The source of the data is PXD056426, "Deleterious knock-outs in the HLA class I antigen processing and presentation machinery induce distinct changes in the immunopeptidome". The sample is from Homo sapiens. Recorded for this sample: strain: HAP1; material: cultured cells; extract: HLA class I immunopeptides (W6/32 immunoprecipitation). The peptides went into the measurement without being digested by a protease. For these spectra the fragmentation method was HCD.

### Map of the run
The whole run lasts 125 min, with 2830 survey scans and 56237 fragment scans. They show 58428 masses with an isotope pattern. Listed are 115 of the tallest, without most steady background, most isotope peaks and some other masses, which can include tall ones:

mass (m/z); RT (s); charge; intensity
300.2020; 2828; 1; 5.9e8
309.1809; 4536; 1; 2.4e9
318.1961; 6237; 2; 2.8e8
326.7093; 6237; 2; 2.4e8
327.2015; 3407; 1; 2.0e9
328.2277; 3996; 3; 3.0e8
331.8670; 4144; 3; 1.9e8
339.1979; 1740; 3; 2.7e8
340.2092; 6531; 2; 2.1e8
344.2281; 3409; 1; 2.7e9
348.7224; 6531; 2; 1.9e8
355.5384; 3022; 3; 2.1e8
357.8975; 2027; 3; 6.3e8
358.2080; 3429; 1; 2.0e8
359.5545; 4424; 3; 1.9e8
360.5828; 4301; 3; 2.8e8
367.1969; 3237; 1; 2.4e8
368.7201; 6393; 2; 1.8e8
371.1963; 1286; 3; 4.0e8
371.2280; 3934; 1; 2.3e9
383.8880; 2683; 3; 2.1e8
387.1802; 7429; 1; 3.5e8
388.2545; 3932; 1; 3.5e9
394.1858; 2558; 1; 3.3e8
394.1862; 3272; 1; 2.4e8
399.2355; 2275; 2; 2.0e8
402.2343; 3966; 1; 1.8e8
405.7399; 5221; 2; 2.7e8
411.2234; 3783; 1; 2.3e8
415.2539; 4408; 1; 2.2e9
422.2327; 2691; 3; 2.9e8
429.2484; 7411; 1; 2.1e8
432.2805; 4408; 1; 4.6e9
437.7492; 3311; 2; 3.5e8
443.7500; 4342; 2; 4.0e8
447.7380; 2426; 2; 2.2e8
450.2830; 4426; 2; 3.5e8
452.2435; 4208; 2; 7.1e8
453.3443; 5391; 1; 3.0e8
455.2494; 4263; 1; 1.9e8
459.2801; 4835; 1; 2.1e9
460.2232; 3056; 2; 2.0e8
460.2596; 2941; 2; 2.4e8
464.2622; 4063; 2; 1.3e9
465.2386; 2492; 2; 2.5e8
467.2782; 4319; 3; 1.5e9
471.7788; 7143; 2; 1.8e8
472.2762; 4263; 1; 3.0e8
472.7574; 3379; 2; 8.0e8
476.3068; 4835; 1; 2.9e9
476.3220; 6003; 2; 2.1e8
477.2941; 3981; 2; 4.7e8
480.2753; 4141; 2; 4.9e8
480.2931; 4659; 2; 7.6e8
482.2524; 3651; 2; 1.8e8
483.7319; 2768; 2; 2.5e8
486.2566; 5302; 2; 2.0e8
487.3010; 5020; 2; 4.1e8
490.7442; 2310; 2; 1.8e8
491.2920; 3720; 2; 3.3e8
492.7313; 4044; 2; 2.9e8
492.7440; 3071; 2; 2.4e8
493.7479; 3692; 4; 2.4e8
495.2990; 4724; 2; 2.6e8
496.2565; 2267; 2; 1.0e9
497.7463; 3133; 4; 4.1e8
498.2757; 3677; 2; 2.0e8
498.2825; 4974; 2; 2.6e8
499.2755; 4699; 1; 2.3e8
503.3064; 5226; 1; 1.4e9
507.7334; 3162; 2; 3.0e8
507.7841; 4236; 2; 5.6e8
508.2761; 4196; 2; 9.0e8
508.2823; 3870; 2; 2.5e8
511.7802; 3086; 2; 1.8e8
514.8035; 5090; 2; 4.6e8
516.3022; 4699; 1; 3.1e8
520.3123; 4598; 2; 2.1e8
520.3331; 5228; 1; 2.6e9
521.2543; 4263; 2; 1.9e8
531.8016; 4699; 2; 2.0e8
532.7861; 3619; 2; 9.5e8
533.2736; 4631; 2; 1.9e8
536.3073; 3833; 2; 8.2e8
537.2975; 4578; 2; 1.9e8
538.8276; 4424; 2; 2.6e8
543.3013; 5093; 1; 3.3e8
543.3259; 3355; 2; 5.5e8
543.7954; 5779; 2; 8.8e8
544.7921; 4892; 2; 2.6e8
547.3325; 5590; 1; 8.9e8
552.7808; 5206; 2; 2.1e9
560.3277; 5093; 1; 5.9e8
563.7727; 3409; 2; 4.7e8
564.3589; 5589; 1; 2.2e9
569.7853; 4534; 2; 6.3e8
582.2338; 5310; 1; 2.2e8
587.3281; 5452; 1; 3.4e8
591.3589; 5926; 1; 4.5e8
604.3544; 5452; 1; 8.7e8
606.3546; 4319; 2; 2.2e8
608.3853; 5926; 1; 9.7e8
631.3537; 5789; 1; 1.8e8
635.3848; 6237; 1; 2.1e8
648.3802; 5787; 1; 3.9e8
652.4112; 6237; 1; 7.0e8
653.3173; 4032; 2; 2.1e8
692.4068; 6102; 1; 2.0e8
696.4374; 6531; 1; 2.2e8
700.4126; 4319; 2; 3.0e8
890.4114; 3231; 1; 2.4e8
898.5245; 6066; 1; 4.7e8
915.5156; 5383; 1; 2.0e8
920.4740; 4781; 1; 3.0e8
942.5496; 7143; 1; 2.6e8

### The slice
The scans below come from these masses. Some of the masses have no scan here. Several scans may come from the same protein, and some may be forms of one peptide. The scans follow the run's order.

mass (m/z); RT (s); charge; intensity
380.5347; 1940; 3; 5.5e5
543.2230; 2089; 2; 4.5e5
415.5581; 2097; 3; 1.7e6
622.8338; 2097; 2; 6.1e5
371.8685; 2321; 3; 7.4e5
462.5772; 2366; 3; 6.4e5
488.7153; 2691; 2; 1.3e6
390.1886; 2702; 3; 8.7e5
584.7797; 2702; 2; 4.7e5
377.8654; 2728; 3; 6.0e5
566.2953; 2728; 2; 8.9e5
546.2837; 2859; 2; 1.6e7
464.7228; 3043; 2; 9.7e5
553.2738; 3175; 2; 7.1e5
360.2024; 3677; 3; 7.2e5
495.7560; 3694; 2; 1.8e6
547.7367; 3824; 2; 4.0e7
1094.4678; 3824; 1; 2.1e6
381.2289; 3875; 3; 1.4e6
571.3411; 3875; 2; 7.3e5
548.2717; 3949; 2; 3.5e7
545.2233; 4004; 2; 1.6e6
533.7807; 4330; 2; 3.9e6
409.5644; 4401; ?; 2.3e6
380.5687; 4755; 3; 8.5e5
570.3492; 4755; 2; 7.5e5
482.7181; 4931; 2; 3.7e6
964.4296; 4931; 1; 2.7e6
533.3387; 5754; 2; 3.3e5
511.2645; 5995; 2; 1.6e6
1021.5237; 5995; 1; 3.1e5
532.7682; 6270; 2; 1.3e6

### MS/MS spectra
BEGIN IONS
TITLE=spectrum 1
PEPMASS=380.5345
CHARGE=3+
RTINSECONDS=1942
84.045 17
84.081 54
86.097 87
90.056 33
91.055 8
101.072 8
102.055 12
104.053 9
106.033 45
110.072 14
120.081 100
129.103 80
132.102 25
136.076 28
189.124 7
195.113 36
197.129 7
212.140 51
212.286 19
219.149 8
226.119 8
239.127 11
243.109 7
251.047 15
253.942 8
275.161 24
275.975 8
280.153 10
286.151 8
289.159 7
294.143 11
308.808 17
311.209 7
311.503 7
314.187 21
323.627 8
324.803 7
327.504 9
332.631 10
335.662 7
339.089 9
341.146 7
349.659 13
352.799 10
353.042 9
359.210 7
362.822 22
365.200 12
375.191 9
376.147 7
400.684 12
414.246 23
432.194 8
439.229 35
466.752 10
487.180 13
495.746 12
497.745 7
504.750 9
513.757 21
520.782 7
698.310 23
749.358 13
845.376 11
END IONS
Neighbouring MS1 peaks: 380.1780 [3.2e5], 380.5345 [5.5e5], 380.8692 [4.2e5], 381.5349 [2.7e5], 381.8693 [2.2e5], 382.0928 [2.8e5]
Best match: REKYGDKML
Confidence: secure, 99%
Alternative assignments: -
From: Eukaryotic translation initiation factor 3 subunit L (EIF3L, Q9Y262)
Peak assignments: 132.102 is y1 | 286.151 is b2 | 414.246 is b3 | 289.159 is b4++ | 749.358 is b6 | 439.229 is b7++ | 504.750 is b8++ | 280.153 is b4-H2O++ | 495.746 is b8-H2O++ | 432.194 is internal-GDKM | 84.045 is E-H2O immonium | 84.081 is K-NH3 immonium | 86.097 is L/I immonium | 102.055 is E immonium | 104.053 is M immonium | 136.076 is Y immonium

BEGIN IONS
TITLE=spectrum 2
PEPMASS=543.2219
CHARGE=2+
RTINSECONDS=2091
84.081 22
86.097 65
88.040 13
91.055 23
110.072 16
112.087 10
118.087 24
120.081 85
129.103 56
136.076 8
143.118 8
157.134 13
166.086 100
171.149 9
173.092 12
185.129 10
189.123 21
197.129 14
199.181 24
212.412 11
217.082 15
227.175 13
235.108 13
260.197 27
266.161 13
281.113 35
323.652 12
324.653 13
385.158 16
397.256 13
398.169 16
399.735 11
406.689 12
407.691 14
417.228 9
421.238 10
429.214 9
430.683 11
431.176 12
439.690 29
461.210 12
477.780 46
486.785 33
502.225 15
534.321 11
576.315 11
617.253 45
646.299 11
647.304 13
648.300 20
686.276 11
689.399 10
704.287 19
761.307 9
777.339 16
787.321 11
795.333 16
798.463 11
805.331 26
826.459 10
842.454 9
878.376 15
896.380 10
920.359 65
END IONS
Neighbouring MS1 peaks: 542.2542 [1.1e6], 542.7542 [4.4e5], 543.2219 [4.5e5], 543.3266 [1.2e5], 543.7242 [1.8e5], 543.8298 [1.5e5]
Best match: RESEDSTDF
Confidence: secure, 99%
Alternative assignments: -
From: Small ribosomal subunit protein uS2m (MRPS2, Q9Y399)
Peak assignments: 166.086 is y1 | 281.113 is y2 | 502.225 is b4 | 617.253 is b5 | 704.287 is b6 | 805.331 is b7 | 920.359 is b8 | 686.276 is b6-H2O | 787.321 is b7-H2O | 777.339 is a7 | 88.040 is D immonium | 112.087 is R-NH3 immonium | 120.081 is F immonium

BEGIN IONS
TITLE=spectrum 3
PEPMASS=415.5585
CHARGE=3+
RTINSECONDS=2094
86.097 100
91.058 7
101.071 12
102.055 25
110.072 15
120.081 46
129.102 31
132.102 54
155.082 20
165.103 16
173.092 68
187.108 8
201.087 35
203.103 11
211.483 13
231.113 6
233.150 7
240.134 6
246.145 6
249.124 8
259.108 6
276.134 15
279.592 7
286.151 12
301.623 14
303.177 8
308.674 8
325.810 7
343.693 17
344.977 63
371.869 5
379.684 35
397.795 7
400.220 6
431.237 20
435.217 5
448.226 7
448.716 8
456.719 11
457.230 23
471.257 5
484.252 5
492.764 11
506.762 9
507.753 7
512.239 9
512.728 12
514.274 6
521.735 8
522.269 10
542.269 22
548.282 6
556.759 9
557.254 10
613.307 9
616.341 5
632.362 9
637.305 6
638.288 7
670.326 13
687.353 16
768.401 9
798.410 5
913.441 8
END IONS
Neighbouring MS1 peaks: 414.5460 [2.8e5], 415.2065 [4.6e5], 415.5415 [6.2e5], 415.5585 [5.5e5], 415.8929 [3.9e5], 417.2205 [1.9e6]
Best match: REQQAGKDVTL
Confidence: secure, 99%
Alternative assignments: -
From: Methenyltetrahydrofolate synthase domain-containing protein (MTHFSD, Q2M296)
Peak assignments: 132.102 is y1 | 233.150 is y2 | 632.362 is y6 | 286.151 is b2 | 542.269 is b4 | 613.307 is b5 | 670.326 is b6 | 913.441 is b8 | 457.230 is b8++ | 506.762 is b9++ | 343.693 is y7-NH3++ | 471.257 is y9-H2O++ | 448.226 is b8-H2O++ | 448.716 is b8-NH3++ | 548.282 is b10-H2O++ | 514.274 is a4 | 400.220 is internal-GKDV | 86.097 is L/I immonium | 101.071 is Q immonium | 102.055 is E immonium

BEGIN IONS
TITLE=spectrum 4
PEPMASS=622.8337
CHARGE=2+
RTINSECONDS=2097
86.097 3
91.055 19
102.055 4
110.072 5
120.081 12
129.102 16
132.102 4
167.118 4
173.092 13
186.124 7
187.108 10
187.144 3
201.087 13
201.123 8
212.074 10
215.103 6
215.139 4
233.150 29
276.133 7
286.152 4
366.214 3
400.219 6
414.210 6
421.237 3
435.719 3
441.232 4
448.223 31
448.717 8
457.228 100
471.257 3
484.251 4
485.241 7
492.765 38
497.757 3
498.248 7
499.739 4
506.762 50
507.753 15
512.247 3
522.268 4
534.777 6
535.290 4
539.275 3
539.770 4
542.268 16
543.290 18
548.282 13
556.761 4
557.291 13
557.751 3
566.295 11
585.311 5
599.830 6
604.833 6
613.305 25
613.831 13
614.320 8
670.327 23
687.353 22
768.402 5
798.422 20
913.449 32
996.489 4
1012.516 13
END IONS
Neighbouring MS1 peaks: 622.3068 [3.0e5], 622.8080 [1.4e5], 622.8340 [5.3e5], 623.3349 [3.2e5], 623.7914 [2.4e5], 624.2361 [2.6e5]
Same neutral mass as scan 3, at another charge and at about the same time. Shared peaks include that scan's b4, b5, b6, b8, b8++, b9++, y1 and y2.
Best match: REQQAGKDVTL
Confidence: secure, 99%
Alternative assignments: -
From: Methenyltetrahydrofolate synthase domain-containing protein (MTHFSD, Q2M296)
Peak assignments: 132.102 is y1 | 233.150 is y2 | 286.152 is b2 | 414.210 is b3 | 542.268 is b4 | 613.305 is b5 | 670.327 is b6 | 798.422 is b7 | 913.449 is b8 | 457.228 is b8++ | 1012.516 is b9 | 506.762 is b9++ | 557.291 is b10++ | 215.139 is y2-H2O | 471.257 is y9-H2O++ | 448.223 is b8-H2O++ | 448.717 is b8-NH3++ | 497.757 is b9-H2O++ | 498.248 is b9-NH3++ | 548.282 is b10-H2O++ | 585.311 is a5 | 613.831 is p-H2O++ | 614.320 is p-NH3++ | 186.124 is internal-GK | 187.108 is internal-DV-CO | 201.123 is internal-VT | 215.103 is internal-DV | 400.219 is internal-GKDV | 86.097 is L/I immonium | 102.055 is E immonium

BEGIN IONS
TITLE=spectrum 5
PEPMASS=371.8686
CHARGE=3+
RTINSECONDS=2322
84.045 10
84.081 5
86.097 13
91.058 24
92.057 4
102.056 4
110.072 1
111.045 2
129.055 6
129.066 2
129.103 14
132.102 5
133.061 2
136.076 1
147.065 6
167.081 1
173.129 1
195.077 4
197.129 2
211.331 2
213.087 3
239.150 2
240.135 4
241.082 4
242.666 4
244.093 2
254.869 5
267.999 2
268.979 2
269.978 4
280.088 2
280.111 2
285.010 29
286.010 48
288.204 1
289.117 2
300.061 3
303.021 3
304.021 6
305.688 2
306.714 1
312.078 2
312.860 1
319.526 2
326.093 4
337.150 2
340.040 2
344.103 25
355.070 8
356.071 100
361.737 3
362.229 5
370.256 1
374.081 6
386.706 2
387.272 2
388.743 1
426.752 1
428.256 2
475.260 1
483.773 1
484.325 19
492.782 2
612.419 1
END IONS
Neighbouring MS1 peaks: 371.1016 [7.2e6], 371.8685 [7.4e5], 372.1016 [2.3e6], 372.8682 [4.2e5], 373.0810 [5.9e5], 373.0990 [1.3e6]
Best match: EEDQKPVRL
Confidence: probable, 90%
Alternative assignments: -
From: Protein cramped-like (CRAMP1, Q96RY5)
Peak assignments: 132.102 is y1 | 288.204 is y2 | 387.272 is y3 | 484.325 is y4 | 242.666 is y4++ | 612.419 is y5 | 306.714 is y5++ | 428.256 is y7++ | 492.782 is y8++ | 362.229 is y6-NH3++ | 483.773 is y8-H2O++ | 241.082 is b2-H2O | 102.056 is a1 | 84.045 is E-H2O immonium | 84.081 is K-NH3 immonium | 86.097 is L/I immonium

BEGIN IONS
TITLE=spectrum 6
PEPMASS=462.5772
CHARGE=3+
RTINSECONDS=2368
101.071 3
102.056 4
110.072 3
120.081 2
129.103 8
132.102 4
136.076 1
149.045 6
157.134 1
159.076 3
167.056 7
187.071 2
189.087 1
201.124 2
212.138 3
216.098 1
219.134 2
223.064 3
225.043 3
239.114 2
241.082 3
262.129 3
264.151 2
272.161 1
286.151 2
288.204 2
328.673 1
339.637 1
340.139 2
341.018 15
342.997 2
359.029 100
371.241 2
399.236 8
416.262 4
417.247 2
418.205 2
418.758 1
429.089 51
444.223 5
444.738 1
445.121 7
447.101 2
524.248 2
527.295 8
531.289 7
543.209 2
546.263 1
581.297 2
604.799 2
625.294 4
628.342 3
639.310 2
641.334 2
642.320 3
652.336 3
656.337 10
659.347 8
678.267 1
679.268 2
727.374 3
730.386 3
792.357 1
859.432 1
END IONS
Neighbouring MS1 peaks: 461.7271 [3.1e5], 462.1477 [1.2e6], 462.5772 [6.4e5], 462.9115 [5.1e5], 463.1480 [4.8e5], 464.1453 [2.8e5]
Best match: RELQEAQNERL
Confidence: secure, 99%
Alternative assignments: -
From: Bromodomain-containing protein 7 (BRD7, Q9NPI1)
Peak assignments: 132.102 is y1 | 288.204 is y2 | 417.247 is y3 | 531.289 is y4 | 659.347 is y5 | 730.386 is y6 | 859.432 is y7 | 286.151 is b2 | 399.236 is b3 | 527.295 is b4 | 264.151 is b4++ | 656.337 is b5 | 328.673 is b5++ | 727.374 is b6 | 641.334 is y5-H2O | 642.320 is y5-NH3 | 639.310 is b5-NH3 | 371.241 is a3 | 628.342 is a5 | 101.071 is Q immonium | 102.056 is E immonium

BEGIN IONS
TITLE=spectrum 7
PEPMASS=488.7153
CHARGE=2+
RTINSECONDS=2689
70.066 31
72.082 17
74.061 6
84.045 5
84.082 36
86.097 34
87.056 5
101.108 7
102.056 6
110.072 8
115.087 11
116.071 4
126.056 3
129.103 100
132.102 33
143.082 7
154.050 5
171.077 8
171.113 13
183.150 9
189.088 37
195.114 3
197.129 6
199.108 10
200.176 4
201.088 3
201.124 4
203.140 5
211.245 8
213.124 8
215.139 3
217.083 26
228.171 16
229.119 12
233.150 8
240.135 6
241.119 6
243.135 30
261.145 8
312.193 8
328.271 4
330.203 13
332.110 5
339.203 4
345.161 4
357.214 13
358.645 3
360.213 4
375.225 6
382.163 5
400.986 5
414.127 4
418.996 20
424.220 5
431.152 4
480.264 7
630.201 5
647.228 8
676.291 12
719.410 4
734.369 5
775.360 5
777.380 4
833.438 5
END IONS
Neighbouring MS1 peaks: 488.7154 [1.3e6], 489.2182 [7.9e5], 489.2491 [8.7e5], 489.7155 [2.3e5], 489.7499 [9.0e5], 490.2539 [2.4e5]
Best match: SEDSNNPTL
Confidence: secure, 99%
Alternative assignments: -
From: Zinc finger protein 215 (ZNF215, Q9UL58)
Peak assignments: 132.102 is y1 | 233.150 is y2 | 330.203 is y3 | 217.083 is b2 | 332.110 is b3 | 647.228 is b6 | 215.139 is y2-H2O | 312.193 is y3-H2O | 630.201 is b6-NH3 | 189.088 is a2 | 431.152 is internal-DSNN | 70.066 is P immonium | 74.061 is T immonium | 84.045 is E-H2O immonium | 86.097 is L/I immonium | 87.056 is N immonium | 102.056 is E immonium

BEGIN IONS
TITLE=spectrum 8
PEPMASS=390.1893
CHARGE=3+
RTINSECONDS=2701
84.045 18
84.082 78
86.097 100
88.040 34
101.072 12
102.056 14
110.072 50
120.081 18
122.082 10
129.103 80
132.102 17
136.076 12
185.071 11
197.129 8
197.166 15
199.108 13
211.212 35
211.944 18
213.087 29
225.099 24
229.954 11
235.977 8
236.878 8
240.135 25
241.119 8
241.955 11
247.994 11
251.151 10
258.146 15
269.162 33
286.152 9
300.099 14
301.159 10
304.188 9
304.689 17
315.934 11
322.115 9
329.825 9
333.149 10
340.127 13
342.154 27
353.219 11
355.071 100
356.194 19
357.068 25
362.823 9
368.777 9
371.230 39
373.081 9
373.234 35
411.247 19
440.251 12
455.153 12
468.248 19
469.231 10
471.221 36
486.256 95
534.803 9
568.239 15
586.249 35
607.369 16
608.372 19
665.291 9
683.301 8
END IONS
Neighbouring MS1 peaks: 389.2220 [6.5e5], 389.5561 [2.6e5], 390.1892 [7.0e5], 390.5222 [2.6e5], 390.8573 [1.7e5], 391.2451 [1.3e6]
Best match: KELDPDDSHL
Confidence: secure, 99%
Alternative assignments: -
From: Bromodomain-containing protein 9 (BRD9, Q9H8M2)
Peak assignments: 132.102 is y1 | 269.162 is y2 | 356.194 is y3 | 471.221 is y4 | 586.249 is y5 | 683.301 is y6 | 342.154 is y6++ | 258.146 is b2 | 371.230 is b3 | 486.256 is b4 | 251.151 is y2-H2O | 568.239 is y5-H2O | 665.291 is y6-H2O | 333.149 is y6-H2O++ | 240.135 is b2-H2O | 241.119 is b2-NH3 | 353.219 is b3-H2O | 468.248 is b4-H2O | 469.231 is b4-NH3 | 213.087 is internal-DP | 225.099 is internal-SH | 322.115 is internal-DSH-H2O | 340.127 is internal-DSH | 455.153 is internal-DDSH | 84.045 is E-H2O immonium | 84.082 is K-NH3 immonium | 86.097 is L/I immonium | 88.040 is D immonium | 102.056 is E immonium | 110.072 is H immonium

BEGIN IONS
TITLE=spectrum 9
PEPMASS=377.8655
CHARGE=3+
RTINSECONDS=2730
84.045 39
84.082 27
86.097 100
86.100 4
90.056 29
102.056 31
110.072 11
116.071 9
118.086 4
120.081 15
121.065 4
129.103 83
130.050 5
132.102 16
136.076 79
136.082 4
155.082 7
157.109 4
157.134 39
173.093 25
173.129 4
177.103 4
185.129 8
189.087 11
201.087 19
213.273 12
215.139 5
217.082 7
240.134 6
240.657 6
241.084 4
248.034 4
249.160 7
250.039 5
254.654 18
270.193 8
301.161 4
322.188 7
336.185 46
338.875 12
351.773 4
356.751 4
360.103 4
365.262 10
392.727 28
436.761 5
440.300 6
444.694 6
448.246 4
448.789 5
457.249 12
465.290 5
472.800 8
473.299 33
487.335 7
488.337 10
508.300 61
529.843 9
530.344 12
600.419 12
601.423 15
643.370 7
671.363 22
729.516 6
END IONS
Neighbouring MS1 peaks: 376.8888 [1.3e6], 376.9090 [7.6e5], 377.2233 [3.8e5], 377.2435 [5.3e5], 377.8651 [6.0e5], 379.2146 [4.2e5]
Best match: RLTHYIEEA
Confidence: secure, 99%
Alternative assignments: -
From: DDB1- and CUL4-associated factor 10 (DCAF10, Q5QP82)
Peak assignments: 90.056 is y1 | 270.193 is b2 | 508.300 is b4 | 254.654 is b4++ | 671.363 is b5 | 336.185 is b5++ | 392.727 is b6++ | 457.249 is b7++ | 201.087 is y2-H2O | 448.246 is b7-H2O++ | 643.370 is a5 | 215.139 is internal-LT | 84.045 is E-H2O immonium | 86.097 is L/I immonium | 102.056 is E immonium | 110.072 is H immonium | 136.076 is Y immonium

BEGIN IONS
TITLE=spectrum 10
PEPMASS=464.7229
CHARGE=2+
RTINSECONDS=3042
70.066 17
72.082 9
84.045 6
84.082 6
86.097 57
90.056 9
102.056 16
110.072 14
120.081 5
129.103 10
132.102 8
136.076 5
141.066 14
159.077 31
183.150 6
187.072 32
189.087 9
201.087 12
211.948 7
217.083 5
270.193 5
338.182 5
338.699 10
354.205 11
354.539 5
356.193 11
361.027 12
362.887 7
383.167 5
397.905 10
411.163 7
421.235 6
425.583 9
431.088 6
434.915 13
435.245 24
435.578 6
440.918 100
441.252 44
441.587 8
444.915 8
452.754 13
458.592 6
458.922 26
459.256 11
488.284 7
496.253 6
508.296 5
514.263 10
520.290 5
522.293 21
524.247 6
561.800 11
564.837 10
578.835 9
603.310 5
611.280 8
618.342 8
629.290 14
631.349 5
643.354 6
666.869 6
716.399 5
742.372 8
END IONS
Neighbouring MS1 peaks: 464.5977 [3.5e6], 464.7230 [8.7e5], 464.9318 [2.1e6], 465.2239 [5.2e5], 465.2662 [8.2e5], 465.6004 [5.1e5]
Best match: GELDSAHSL
Confidence: secure, 99%
Alternative assignments: -
From: Formin-2 (FMN2, Q9NZ56)
Peak assignments: 132.102 is y1 | 356.193 is y3 | 514.263 is y5 | 629.290 is y6 | 742.372 is y7 | 187.072 is b2 | 338.182 is y3-H2O | 496.253 is y5-H2O | 611.280 is y6-H2O | 159.077 is a2 | 383.167 is internal-SAHS | 411.163 is internal-DSAH | 84.045 is E-H2O immonium | 86.097 is L/I immonium | 102.056 is E immonium | 110.072 is H immonium

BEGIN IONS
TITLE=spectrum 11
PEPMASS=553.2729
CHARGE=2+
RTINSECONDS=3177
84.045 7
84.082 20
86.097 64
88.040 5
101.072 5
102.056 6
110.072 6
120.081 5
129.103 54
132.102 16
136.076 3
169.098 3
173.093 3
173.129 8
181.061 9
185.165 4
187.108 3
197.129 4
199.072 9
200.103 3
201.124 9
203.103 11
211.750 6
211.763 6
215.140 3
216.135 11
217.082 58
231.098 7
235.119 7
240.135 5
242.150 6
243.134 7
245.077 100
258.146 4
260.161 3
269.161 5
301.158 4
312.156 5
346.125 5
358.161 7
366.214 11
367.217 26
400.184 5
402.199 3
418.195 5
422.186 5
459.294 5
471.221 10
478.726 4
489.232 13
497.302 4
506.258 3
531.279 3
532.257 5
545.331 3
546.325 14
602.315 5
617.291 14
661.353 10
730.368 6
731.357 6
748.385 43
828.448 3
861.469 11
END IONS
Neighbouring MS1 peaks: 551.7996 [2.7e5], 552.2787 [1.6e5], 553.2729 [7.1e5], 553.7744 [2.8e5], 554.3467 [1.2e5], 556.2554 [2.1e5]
Best match: DEISDSKAQL
Confidence: secure, 99%
Alternative assignments: -
From: Vacuolar protein sorting-associated protein 35 (VPS35, Q96QK1)
Peak assignments: 132.102 is y1 | 260.161 is y2 | 459.294 is y4 | 546.325 is y5 | 661.353 is y6 | 748.385 is y7 | 861.469 is y8 | 245.077 is b2 | 358.161 is b3 | 242.150 is y2-H2O | 243.134 is y2-NH3 | 730.368 is y7-H2O | 731.357 is y7-NH3 | 478.726 is b9-H2O++ | 88.040 is a1 | 217.082 is a2 | 173.129 is internal-IS-CO | 200.103 is internal-AQ | 201.124 is internal-IS | 216.135 is internal-SK | 402.199 is internal-DSKA | 418.195 is internal-SDSK | 84.045 is E-H2O immonium | 84.082 is K-NH3 immonium | 86.097 is L/I immonium | 101.072 is Q immonium | 102.056 is E immonium

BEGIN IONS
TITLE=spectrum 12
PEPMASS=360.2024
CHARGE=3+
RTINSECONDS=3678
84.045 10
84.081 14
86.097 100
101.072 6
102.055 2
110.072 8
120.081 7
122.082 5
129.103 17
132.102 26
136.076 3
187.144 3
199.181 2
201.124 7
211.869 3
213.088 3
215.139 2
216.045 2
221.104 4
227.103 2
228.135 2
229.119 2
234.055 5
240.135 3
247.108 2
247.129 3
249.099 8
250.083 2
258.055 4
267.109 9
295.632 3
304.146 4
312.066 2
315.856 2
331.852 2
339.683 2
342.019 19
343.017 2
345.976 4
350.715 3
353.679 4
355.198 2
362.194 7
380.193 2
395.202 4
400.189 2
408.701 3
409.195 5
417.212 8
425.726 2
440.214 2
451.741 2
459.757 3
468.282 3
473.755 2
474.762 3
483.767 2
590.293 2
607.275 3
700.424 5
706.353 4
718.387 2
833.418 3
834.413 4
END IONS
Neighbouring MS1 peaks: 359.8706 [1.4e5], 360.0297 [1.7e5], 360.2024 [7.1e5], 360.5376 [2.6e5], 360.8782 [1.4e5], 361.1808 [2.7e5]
Best match: KEHPDVQLL
Confidence: secure, 99%
Alternative assignments: -
From: Neuroepithelial cell-transforming gene 1 protein (NET1, Q7Z628)
Peak assignments: 132.102 is y1 | 395.202 is b3 | 304.146 is b5++ | 706.353 is b6 | 353.679 is b6++ | 834.413 is b7 | 240.135 is b2-H2O | 295.632 is b5-NH3++ | 408.701 is b7-H2O++ | 409.195 is b7-NH3++ | 213.088 is internal-PD | 228.135 is internal-VQ | 249.099 is internal-EH-H2O | 267.109 is internal-EH | 440.214 is internal-PDVQ | 84.045 is E-H2O immonium | 84.081 is K-NH3 immonium | 86.097 is L/I immonium | 101.072 is Q immonium | 102.055 is E immonium | 110.072 is H immonium

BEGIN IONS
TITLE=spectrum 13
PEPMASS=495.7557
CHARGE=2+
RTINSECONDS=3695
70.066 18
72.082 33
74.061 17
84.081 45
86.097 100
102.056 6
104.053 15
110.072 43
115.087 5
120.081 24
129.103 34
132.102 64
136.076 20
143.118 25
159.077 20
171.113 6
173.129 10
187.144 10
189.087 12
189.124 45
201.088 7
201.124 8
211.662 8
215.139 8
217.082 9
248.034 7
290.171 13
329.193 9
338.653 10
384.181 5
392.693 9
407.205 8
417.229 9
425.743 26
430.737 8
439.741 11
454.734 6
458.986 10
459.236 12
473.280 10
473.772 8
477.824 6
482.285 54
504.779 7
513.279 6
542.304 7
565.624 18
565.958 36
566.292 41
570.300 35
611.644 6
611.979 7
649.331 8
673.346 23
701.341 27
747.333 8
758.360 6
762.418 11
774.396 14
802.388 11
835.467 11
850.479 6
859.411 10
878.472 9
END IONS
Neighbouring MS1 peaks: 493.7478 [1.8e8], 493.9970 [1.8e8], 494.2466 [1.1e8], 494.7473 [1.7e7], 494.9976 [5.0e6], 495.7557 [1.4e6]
Best match: REINGMTGL
Confidence: secure, 99%
Alternative assignments: -
From: Ubiquitin-like modifier-activating enzyme 6 (UBA6, A0AVT1)
Peak assignments: 132.102 is y1 | 189.124 is y2 | 290.171 is y3 | 513.279 is b4 | 570.300 is b5 | 701.341 is b6 | 802.388 is b7 | 859.411 is b8 | 171.113 is y2-H2O | 392.693 is b7-H2O++ | 542.304 is a5 | 673.346 is a6 | 774.396 is a7 | 74.061 is T immonium | 86.097 is L/I immonium | 102.056 is E immonium | 104.053 is M immonium

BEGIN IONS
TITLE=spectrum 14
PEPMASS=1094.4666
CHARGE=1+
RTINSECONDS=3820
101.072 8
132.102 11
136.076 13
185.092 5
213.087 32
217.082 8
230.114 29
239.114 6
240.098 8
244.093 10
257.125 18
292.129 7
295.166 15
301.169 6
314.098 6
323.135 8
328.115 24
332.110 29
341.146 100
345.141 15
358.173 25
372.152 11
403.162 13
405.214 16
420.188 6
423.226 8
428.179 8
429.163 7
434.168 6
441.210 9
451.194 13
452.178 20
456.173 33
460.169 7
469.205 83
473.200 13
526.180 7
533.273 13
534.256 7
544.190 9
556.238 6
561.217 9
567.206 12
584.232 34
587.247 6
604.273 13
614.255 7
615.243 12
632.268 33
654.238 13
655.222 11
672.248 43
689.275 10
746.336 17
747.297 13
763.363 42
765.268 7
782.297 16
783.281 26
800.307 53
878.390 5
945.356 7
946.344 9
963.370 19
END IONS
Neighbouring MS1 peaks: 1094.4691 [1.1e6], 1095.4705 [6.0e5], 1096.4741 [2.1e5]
Best match: SEDPDQQYL
Confidence: secure, 99%
Alternative assignments: -
From: Vacuolar protein sorting-associated protein 35 (VPS35, Q96QK1)
Peak assignments: 132.102 is y1 | 295.166 is y2 | 423.226 is y3 | 763.363 is y6 | 878.390 is y7 | 217.082 is b2 | 332.110 is b3 | 429.163 is b4 | 544.190 is b5 | 672.248 is b6 | 800.307 is b7 | 963.370 is b8 | 405.214 is y3-H2O | 533.273 is y4-H2O | 534.256 is y4-NH3 | 746.336 is y6-NH3 | 526.180 is b5-H2O | 654.238 is b6-H2O | 655.222 is b6-NH3 | 782.297 is b7-H2O | 783.281 is b7-NH3 | 945.356 is b8-H2O | 946.344 is b8-NH3 | 328.115 is internal-DPD | 341.146 is internal-PDQ | 372.152 is internal-DQQ | 420.188 is internal-QQY | 456.173 is internal-DPDQ | 469.205 is internal-PDQQ | 632.268 is internal-PDQQY | 101.072 is Q immonium | 136.076 is Y immonium

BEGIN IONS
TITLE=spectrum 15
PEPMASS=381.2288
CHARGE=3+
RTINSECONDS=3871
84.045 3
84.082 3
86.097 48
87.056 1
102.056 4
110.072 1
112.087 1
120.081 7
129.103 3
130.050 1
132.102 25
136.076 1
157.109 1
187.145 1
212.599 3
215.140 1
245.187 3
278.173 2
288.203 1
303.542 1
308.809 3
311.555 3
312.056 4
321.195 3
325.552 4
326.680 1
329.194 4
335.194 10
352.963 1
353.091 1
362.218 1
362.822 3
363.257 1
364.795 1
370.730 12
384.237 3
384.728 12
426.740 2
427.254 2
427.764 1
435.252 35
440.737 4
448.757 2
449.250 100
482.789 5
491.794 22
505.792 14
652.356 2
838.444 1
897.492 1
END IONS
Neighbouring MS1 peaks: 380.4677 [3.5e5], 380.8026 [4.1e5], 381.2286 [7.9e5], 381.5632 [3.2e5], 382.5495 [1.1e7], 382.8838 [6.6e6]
Best match: REIRNVELL
Confidence: secure, 99%
Alternative assignments: -
From: Anaphase-promoting complex subunit 2 (ANAPC2, Q9UJX6)
Peak assignments: 132.102 is y1 | 245.187 is y2 | 329.194 is y8+++ | 278.173 is b4++ | 335.194 is b5++ | 384.728 is b6++ | 897.492 is b7 | 449.250 is b7++ | 505.792 is b8++ | 652.356 is b5-NH3 | 326.680 is b5-NH3++ | 440.737 is b7-NH3++ | 384.237 is internal-IRN | 84.045 is E-H2O immonium | 86.097 is L/I immonium | 87.056 is N immonium | 102.056 is E immonium | 112.087 is R-NH3 immonium

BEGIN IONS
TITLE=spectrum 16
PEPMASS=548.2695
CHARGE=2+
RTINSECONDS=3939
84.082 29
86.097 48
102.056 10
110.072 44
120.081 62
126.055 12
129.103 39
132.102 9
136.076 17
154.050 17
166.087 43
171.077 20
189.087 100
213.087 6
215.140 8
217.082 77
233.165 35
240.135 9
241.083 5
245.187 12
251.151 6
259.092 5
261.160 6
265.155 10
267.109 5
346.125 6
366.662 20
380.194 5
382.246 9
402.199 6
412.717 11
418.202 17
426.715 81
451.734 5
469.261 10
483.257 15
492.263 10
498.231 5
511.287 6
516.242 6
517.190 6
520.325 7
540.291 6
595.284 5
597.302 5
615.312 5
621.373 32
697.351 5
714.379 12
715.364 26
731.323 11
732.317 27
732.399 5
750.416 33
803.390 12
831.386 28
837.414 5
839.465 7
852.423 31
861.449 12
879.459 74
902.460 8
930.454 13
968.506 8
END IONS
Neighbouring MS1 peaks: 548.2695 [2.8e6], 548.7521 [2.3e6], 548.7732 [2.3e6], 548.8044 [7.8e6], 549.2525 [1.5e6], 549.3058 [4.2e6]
Best match: SEEETRVVF
Confidence: secure, 99%
Alternative assignments: -
From: Maternal embryonic leucine zipper kinase (MELK, Q14680)
Peak assignments: 166.087 is y1 | 265.155 is y2 | 520.325 is y4 | 621.373 is y5 | 750.416 is y6 | 879.459 is y7 | 217.082 is b2 | 346.125 is b3 | 732.317 is b6 | 366.662 is b6++ | 831.386 is b7 | 930.454 is b8 | 732.399 is y6-H2O | 861.449 is y7-H2O | 189.087 is a2 | 803.390 is a7 | 902.460 is a8 | 241.083 is internal-EE-H2O | 259.092 is internal-EE | 516.242 is internal-EETR | 102.056 is E immonium | 120.081 is F immonium
Likely interfering peptide: KENTIEHLL, 2+, precursor 548.80. Ions: 132.102 is y1 | 245.187 is y2 | 382.246 is y3 | 511.287 is y4 | 715.364 is b6 | 839.465 is y7 | 852.423 is b7 | 968.506 is y8

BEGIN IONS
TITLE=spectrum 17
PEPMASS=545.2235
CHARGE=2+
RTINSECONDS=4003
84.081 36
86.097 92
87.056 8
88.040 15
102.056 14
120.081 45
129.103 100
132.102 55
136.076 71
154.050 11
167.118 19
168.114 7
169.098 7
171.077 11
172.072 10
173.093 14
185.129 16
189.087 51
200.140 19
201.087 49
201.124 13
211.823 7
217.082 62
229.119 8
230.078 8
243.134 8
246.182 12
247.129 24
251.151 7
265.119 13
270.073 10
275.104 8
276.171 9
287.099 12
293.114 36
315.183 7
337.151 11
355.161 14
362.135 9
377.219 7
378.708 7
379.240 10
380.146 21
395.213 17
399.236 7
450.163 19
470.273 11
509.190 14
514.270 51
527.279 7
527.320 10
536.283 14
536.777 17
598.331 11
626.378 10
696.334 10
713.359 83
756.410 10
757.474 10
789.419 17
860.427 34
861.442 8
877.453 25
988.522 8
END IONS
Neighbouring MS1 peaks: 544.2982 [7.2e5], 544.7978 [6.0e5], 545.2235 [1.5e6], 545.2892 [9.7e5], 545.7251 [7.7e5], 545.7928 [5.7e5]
Best match: SEYEYGNDL
Confidence: secure, 99%
Alternative assignments: -
From: Zinc finger protein 215 (ZNF215, Q9UL58)
Peak assignments: 132.102 is y1 | 247.129 is y2 | 217.082 is b2 | 380.146 is b3 | 509.190 is b4 | 229.119 is y2-H2O | 362.135 is b3-H2O | 189.087 is a2 | 287.099 is internal-GND | 450.163 is internal-YGND | 86.097 is L/I immonium | 87.056 is N immonium | 88.040 is D immonium | 102.056 is E immonium | 136.076 is Y immonium

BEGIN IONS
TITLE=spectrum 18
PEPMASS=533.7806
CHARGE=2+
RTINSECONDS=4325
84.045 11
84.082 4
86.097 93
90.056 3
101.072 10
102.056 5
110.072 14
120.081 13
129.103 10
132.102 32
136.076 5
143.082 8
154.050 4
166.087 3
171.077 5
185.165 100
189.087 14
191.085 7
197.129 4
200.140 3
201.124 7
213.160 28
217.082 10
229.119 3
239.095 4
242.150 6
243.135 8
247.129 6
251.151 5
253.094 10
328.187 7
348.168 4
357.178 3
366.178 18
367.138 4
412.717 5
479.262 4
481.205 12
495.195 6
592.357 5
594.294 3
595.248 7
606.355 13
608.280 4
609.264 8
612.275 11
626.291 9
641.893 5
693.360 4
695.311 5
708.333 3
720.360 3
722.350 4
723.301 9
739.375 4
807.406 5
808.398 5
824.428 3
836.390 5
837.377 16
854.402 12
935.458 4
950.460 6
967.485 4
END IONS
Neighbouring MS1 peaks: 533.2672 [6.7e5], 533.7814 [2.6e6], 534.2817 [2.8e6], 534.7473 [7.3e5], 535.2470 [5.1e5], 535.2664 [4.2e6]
Best match: VLDIHDNQL
Confidence: favoured, 70%
Alternative assignments: VLDLHDNQL - outside chance, 30%
Leucine and isoleucine cannot be told apart here.
From: Leucine-rich repeat-containing protein 40 (LRRC40, Q9H9A6) (or a close relative)
Peak assignments (best match): 132.102 is y1 | 626.291 is y5 | 739.375 is y6 | 854.402 is y7 | 967.485 is y8 | 213.160 is b2 | 328.187 is b3 | 693.360 is b6 | 807.406 is b7 | 935.458 is b8 | 242.150 is y2-H2O | 243.135 is y2-NH3 | 357.178 is y3-NH3 | 608.280 is y5-H2O | 609.264 is y5-NH3 | 722.350 is y6-NH3 | 836.390 is y7-H2O | 837.377 is y7-NH3 | 950.460 is y8-NH3 | 185.165 is a2 | 201.124 is internal-LD-CO | 229.119 is internal-LD | 251.151 is internal-IH | 253.094 is internal-HD | 366.178 is internal-DIH | 367.138 is internal-HDN | 479.262 is internal-LDIH | 481.205 is internal-DIHD | 495.195 is internal-HDNQ | 84.045 is Q-NH3 immonium | 86.097 is L/I immonium | 101.072 is Q immonium | 110.072 is H immonium

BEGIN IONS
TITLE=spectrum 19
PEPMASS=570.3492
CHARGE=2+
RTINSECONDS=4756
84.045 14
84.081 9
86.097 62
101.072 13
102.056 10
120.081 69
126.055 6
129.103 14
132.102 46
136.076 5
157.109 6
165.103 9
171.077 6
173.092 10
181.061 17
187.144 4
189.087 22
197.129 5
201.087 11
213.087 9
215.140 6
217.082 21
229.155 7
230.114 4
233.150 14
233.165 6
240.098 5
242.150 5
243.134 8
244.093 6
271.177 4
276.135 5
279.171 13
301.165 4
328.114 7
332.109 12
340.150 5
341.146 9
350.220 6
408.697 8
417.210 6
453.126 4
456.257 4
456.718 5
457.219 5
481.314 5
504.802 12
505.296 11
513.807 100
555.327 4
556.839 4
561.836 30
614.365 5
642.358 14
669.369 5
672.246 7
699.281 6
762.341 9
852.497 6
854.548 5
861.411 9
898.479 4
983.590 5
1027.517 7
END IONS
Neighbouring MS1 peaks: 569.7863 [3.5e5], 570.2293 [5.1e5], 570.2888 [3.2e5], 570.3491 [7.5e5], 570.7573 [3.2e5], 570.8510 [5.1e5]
Best match: RELGSVPLRL
Confidence: secure, 99%
Alternative assignments: -
From: Methenyltetrahydrofolate synthase domain-containing protein (MTHFSD, Q2M296)
Peak assignments: 132.102 is y1 | 854.548 is y8 | 983.590 is y9 | 456.257 is b4 | 642.358 is b6 | 852.497 is b8 | 504.802 is b9++ | 271.177 is y2-NH3 | 481.314 is y4-NH3 | 614.365 is a6 | 561.836 is p-NH3++ | 84.045 is E-H2O immonium | 86.097 is L/I immonium | 102.056 is E immonium

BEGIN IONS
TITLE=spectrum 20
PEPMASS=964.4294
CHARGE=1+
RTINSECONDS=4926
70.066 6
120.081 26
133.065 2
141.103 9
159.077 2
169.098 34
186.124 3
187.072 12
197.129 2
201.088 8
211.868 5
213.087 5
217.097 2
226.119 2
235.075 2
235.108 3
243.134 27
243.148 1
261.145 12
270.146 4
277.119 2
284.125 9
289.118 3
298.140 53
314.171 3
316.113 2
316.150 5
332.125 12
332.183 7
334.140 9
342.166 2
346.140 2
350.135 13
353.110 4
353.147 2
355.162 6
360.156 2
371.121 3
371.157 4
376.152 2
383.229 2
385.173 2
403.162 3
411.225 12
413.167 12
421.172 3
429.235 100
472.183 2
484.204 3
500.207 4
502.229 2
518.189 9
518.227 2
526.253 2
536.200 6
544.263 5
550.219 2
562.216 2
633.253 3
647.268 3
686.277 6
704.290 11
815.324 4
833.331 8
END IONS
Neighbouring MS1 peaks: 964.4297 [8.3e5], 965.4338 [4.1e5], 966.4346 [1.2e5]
Best match: GEFSDPAEL
Confidence: secure, 99%
Alternative assignments: -
From: Protein Hook homolog 2 (HOOK2, Q96ED9)
Peak assignments: 261.145 is y2 | 332.183 is y3 | 429.235 is y4 | 544.263 is y5 | 187.072 is b2 | 334.140 is b3 | 421.172 is b4 | 536.200 is b5 | 633.253 is b6 | 704.290 is b7 | 833.331 is b8 | 243.134 is y2-H2O | 314.171 is y3-H2O | 411.225 is y4-H2O | 526.253 is y5-H2O | 403.162 is b4-H2O | 518.189 is b5-H2O | 686.277 is b7-H2O | 815.324 is b8-H2O | 159.077 is a2 | 141.103 is internal-PA-CO | 169.098 is internal-PA | 201.088 is internal-AE | 213.087 is internal-DP | 217.097 is internal-FS-H2O | 235.108 is internal-FS | 277.119 is internal-EF | 284.125 is internal-DPA | 298.140 is internal-PAE | 332.125 is internal-FSD-H2O | 350.135 is internal-FSD | 371.157 is internal-SDPA | 413.167 is internal-DPAE | 70.066 is P immonium | 120.081 is F immonium

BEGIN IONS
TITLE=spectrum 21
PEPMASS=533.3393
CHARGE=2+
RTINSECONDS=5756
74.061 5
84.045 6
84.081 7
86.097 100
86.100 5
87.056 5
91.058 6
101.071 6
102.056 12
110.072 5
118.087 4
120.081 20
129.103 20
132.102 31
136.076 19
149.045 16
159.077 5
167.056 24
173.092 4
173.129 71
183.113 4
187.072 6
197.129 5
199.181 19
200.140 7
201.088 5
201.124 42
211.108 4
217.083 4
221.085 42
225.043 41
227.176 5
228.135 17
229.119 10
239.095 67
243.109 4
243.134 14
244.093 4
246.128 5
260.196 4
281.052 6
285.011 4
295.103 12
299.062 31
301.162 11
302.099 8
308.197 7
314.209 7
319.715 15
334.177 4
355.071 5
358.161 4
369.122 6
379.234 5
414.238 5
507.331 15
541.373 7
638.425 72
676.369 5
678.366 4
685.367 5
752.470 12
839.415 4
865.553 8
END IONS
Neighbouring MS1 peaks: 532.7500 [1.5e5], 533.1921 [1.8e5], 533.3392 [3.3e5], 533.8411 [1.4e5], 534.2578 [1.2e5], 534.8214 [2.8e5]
Best match: SIINPPIAKI
Confidence: secure, 99%
Alternative assignments: -
From: Ribosome-releasing factor 2, mitochondrial (GFM2, Q969S9)
Peak assignments: 132.102 is y1 | 260.196 is y2 | 541.373 is y5 | 638.425 is y6 | 319.715 is y6++ | 752.470 is y7 | 865.553 is y8 | 201.124 is b2 | 314.209 is b3 | 183.113 is b2-H2O | 173.129 is a2 | 308.197 is internal-PPI | 379.234 is internal-PPIA | 507.331 is internal-PPIAK | 84.081 is K-NH3 immonium | 86.097 is L/I immonium | 87.056 is N immonium

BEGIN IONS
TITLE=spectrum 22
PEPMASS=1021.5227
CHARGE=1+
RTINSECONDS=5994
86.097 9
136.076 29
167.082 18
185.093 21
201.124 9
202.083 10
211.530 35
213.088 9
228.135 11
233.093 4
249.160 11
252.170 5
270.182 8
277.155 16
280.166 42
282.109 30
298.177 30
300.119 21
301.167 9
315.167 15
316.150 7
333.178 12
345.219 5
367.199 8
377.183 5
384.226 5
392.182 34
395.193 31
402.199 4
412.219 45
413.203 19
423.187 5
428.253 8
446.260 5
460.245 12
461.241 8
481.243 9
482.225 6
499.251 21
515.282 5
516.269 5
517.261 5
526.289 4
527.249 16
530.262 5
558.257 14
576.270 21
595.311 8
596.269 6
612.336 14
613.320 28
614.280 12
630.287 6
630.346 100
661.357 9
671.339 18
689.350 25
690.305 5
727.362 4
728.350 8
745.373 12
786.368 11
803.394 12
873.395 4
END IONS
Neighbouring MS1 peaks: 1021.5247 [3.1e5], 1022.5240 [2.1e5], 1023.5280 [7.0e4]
Best match: YLDPSLNSL
Confidence: secure, 99%
Alternative assignments: -
From: RPA-related protein RADX (RADX, Q6NSI4)
Peak assignments: 333.178 is y3 | 446.260 is y4 | 630.346 is y6 | 745.373 is y7 | 277.155 is b2 | 392.182 is b3 | 576.270 is b5 | 689.350 is b6 | 803.394 is b7 | 201.124 is y2-H2O | 315.167 is y3-H2O | 428.253 is y4-H2O | 515.282 is y5-H2O | 516.269 is y5-NH3 | 612.336 is y6-H2O | 613.320 is y6-NH3 | 727.362 is y7-H2O | 728.350 is y7-NH3 | 558.257 is b5-H2O | 671.339 is b6-H2O | 786.368 is b7-NH3 | 873.395 is b8-NH3 | 249.160 is a2 | 661.357 is a6 | 167.082 is internal-PS-H2O | 185.093 is internal-PS | 202.083 is internal-NS | 213.088 is internal-DP | 228.135 is internal-LN | 280.166 is internal-PSL-H2O | 282.109 is internal-DPS-H2O | 298.177 is internal-PSL | 300.119 is internal-DPS | 402.199 is internal-SLNS | 412.219 is internal-PSLN | 413.203 is internal-LDPS | 499.251 is internal-PSLNS | 86.097 is L/I immonium | 136.076 is Y immonium

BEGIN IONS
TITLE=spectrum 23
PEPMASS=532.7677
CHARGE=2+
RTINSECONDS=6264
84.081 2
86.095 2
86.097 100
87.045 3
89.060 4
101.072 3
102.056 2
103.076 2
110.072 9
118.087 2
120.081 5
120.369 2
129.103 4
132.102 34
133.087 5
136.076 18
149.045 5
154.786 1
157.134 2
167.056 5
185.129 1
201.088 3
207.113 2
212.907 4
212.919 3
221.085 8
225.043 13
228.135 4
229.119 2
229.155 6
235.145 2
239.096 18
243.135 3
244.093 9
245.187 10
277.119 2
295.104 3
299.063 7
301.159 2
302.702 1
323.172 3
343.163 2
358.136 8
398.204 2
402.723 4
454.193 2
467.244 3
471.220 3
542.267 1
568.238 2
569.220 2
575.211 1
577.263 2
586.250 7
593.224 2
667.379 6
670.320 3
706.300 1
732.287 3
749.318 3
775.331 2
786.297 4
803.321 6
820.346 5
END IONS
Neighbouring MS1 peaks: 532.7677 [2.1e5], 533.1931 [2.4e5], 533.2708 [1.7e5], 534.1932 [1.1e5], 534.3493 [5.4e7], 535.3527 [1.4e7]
Best match: NENLDYAIL
Confidence: secure, 99%
Alternative assignments: -
From: Serine protease FAM111B (FAM111B, Q6SJ93)
Peak assignments: 132.102 is y1 | 245.187 is y2 | 244.093 is b2 | 358.136 is b3 | 471.220 is b4 | 586.250 is b5 | 749.318 is b6 | 820.346 is b7 | 454.193 is b4-NH3 | 568.238 is b5-H2O | 569.220 is b5-NH3 | 732.287 is b6-NH3 | 803.321 is b7-NH3 | 157.134 is internal-AI-CO | 185.129 is internal-AI | 228.135 is internal-NL | 229.119 is internal-LD | 343.163 is internal-NLD | 86.097 is L/I immonium | 102.056 is E immonium | 136.076 is Y immonium

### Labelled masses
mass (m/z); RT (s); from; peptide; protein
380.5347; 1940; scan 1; REKYGDKML; EIF3L
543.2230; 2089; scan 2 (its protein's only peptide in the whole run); RESEDSTDF; MRPS2 (rests on one peptide)
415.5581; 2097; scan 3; REQQAGKDVTL; MTHFSD
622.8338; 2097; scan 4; REQQAGKDVTL; MTHFSD
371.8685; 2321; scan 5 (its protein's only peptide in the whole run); EEDQKPVRL; CRAMP1 (rests on one peptide)
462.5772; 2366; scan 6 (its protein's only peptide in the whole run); RELQEAQNERL; BRD7 (rests on one peptide)
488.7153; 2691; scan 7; SEDSNNPTL; ZNF215
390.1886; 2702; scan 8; KELDPDDSHL; BRD9
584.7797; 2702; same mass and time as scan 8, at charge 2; KELDPDDSHL; BRD9
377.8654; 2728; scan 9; RLTHYIEEA; DCAF10
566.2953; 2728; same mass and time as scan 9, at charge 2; RLTHYIEEA; DCAF10
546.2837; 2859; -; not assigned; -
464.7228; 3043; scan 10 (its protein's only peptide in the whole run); GELDSAHSL; FMN2 (rests on one peptide)
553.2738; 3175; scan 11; DEISDSKAQL; VPS35
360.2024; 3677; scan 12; KEHPDVQLL; NET1
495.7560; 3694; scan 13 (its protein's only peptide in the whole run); REINGMTGL; UBA6 (rests on one peptide)
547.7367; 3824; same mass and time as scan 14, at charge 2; SEDPDQQYL; VPS35
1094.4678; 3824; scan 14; SEDPDQQYL; VPS35
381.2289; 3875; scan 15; REIRNVELL; ANAPC2
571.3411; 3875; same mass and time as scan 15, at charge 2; REIRNVELL; ANAPC2
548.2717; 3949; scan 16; SEEETRVVF; MELK
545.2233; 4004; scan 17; SEYEYGNDL; ZNF215
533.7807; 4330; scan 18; VLDIHDNQL (I or L uncertain); LRRC40 (or a close relative)
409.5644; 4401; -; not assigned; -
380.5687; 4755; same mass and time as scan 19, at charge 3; RELGSVPLRL; MTHFSD
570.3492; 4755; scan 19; RELGSVPLRL; MTHFSD
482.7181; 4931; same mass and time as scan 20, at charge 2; GEFSDPAEL; HOOK2
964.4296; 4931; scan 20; GEFSDPAEL; HOOK2
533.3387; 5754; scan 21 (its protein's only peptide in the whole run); SIINPPIAKI; GFM2 (rests on one peptide)
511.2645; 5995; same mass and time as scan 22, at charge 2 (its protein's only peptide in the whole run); YLDPSLNSL; RADX (rests on one peptide)
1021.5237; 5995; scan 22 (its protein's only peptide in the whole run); YLDPSLNSL; RADX (rests on one peptide)
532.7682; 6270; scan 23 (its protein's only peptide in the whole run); NENLDYAIL; FAM111B (rests on one peptide)

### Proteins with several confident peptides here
- Scans 3, 4 and 19: 2 peptides of Methenyltetrahydrofolate synthase domain-containing protein (MTHFSD, Q2M296). These scans cover residues 245-255 and 327-336 of its 383 residues.
- Scans 7 and 17: 2 peptides of Zinc finger protein 215 (ZNF215, Q9UL58). These scans cover residues 353-361 and 447-455 of its 517 residues.
- Scans 11 and 14: 2 peptides of Vacuolar protein sorting-associated protein 35 (VPS35, Q96QK1). These scans cover residues 500-508 and 616-625 of its 796 residues.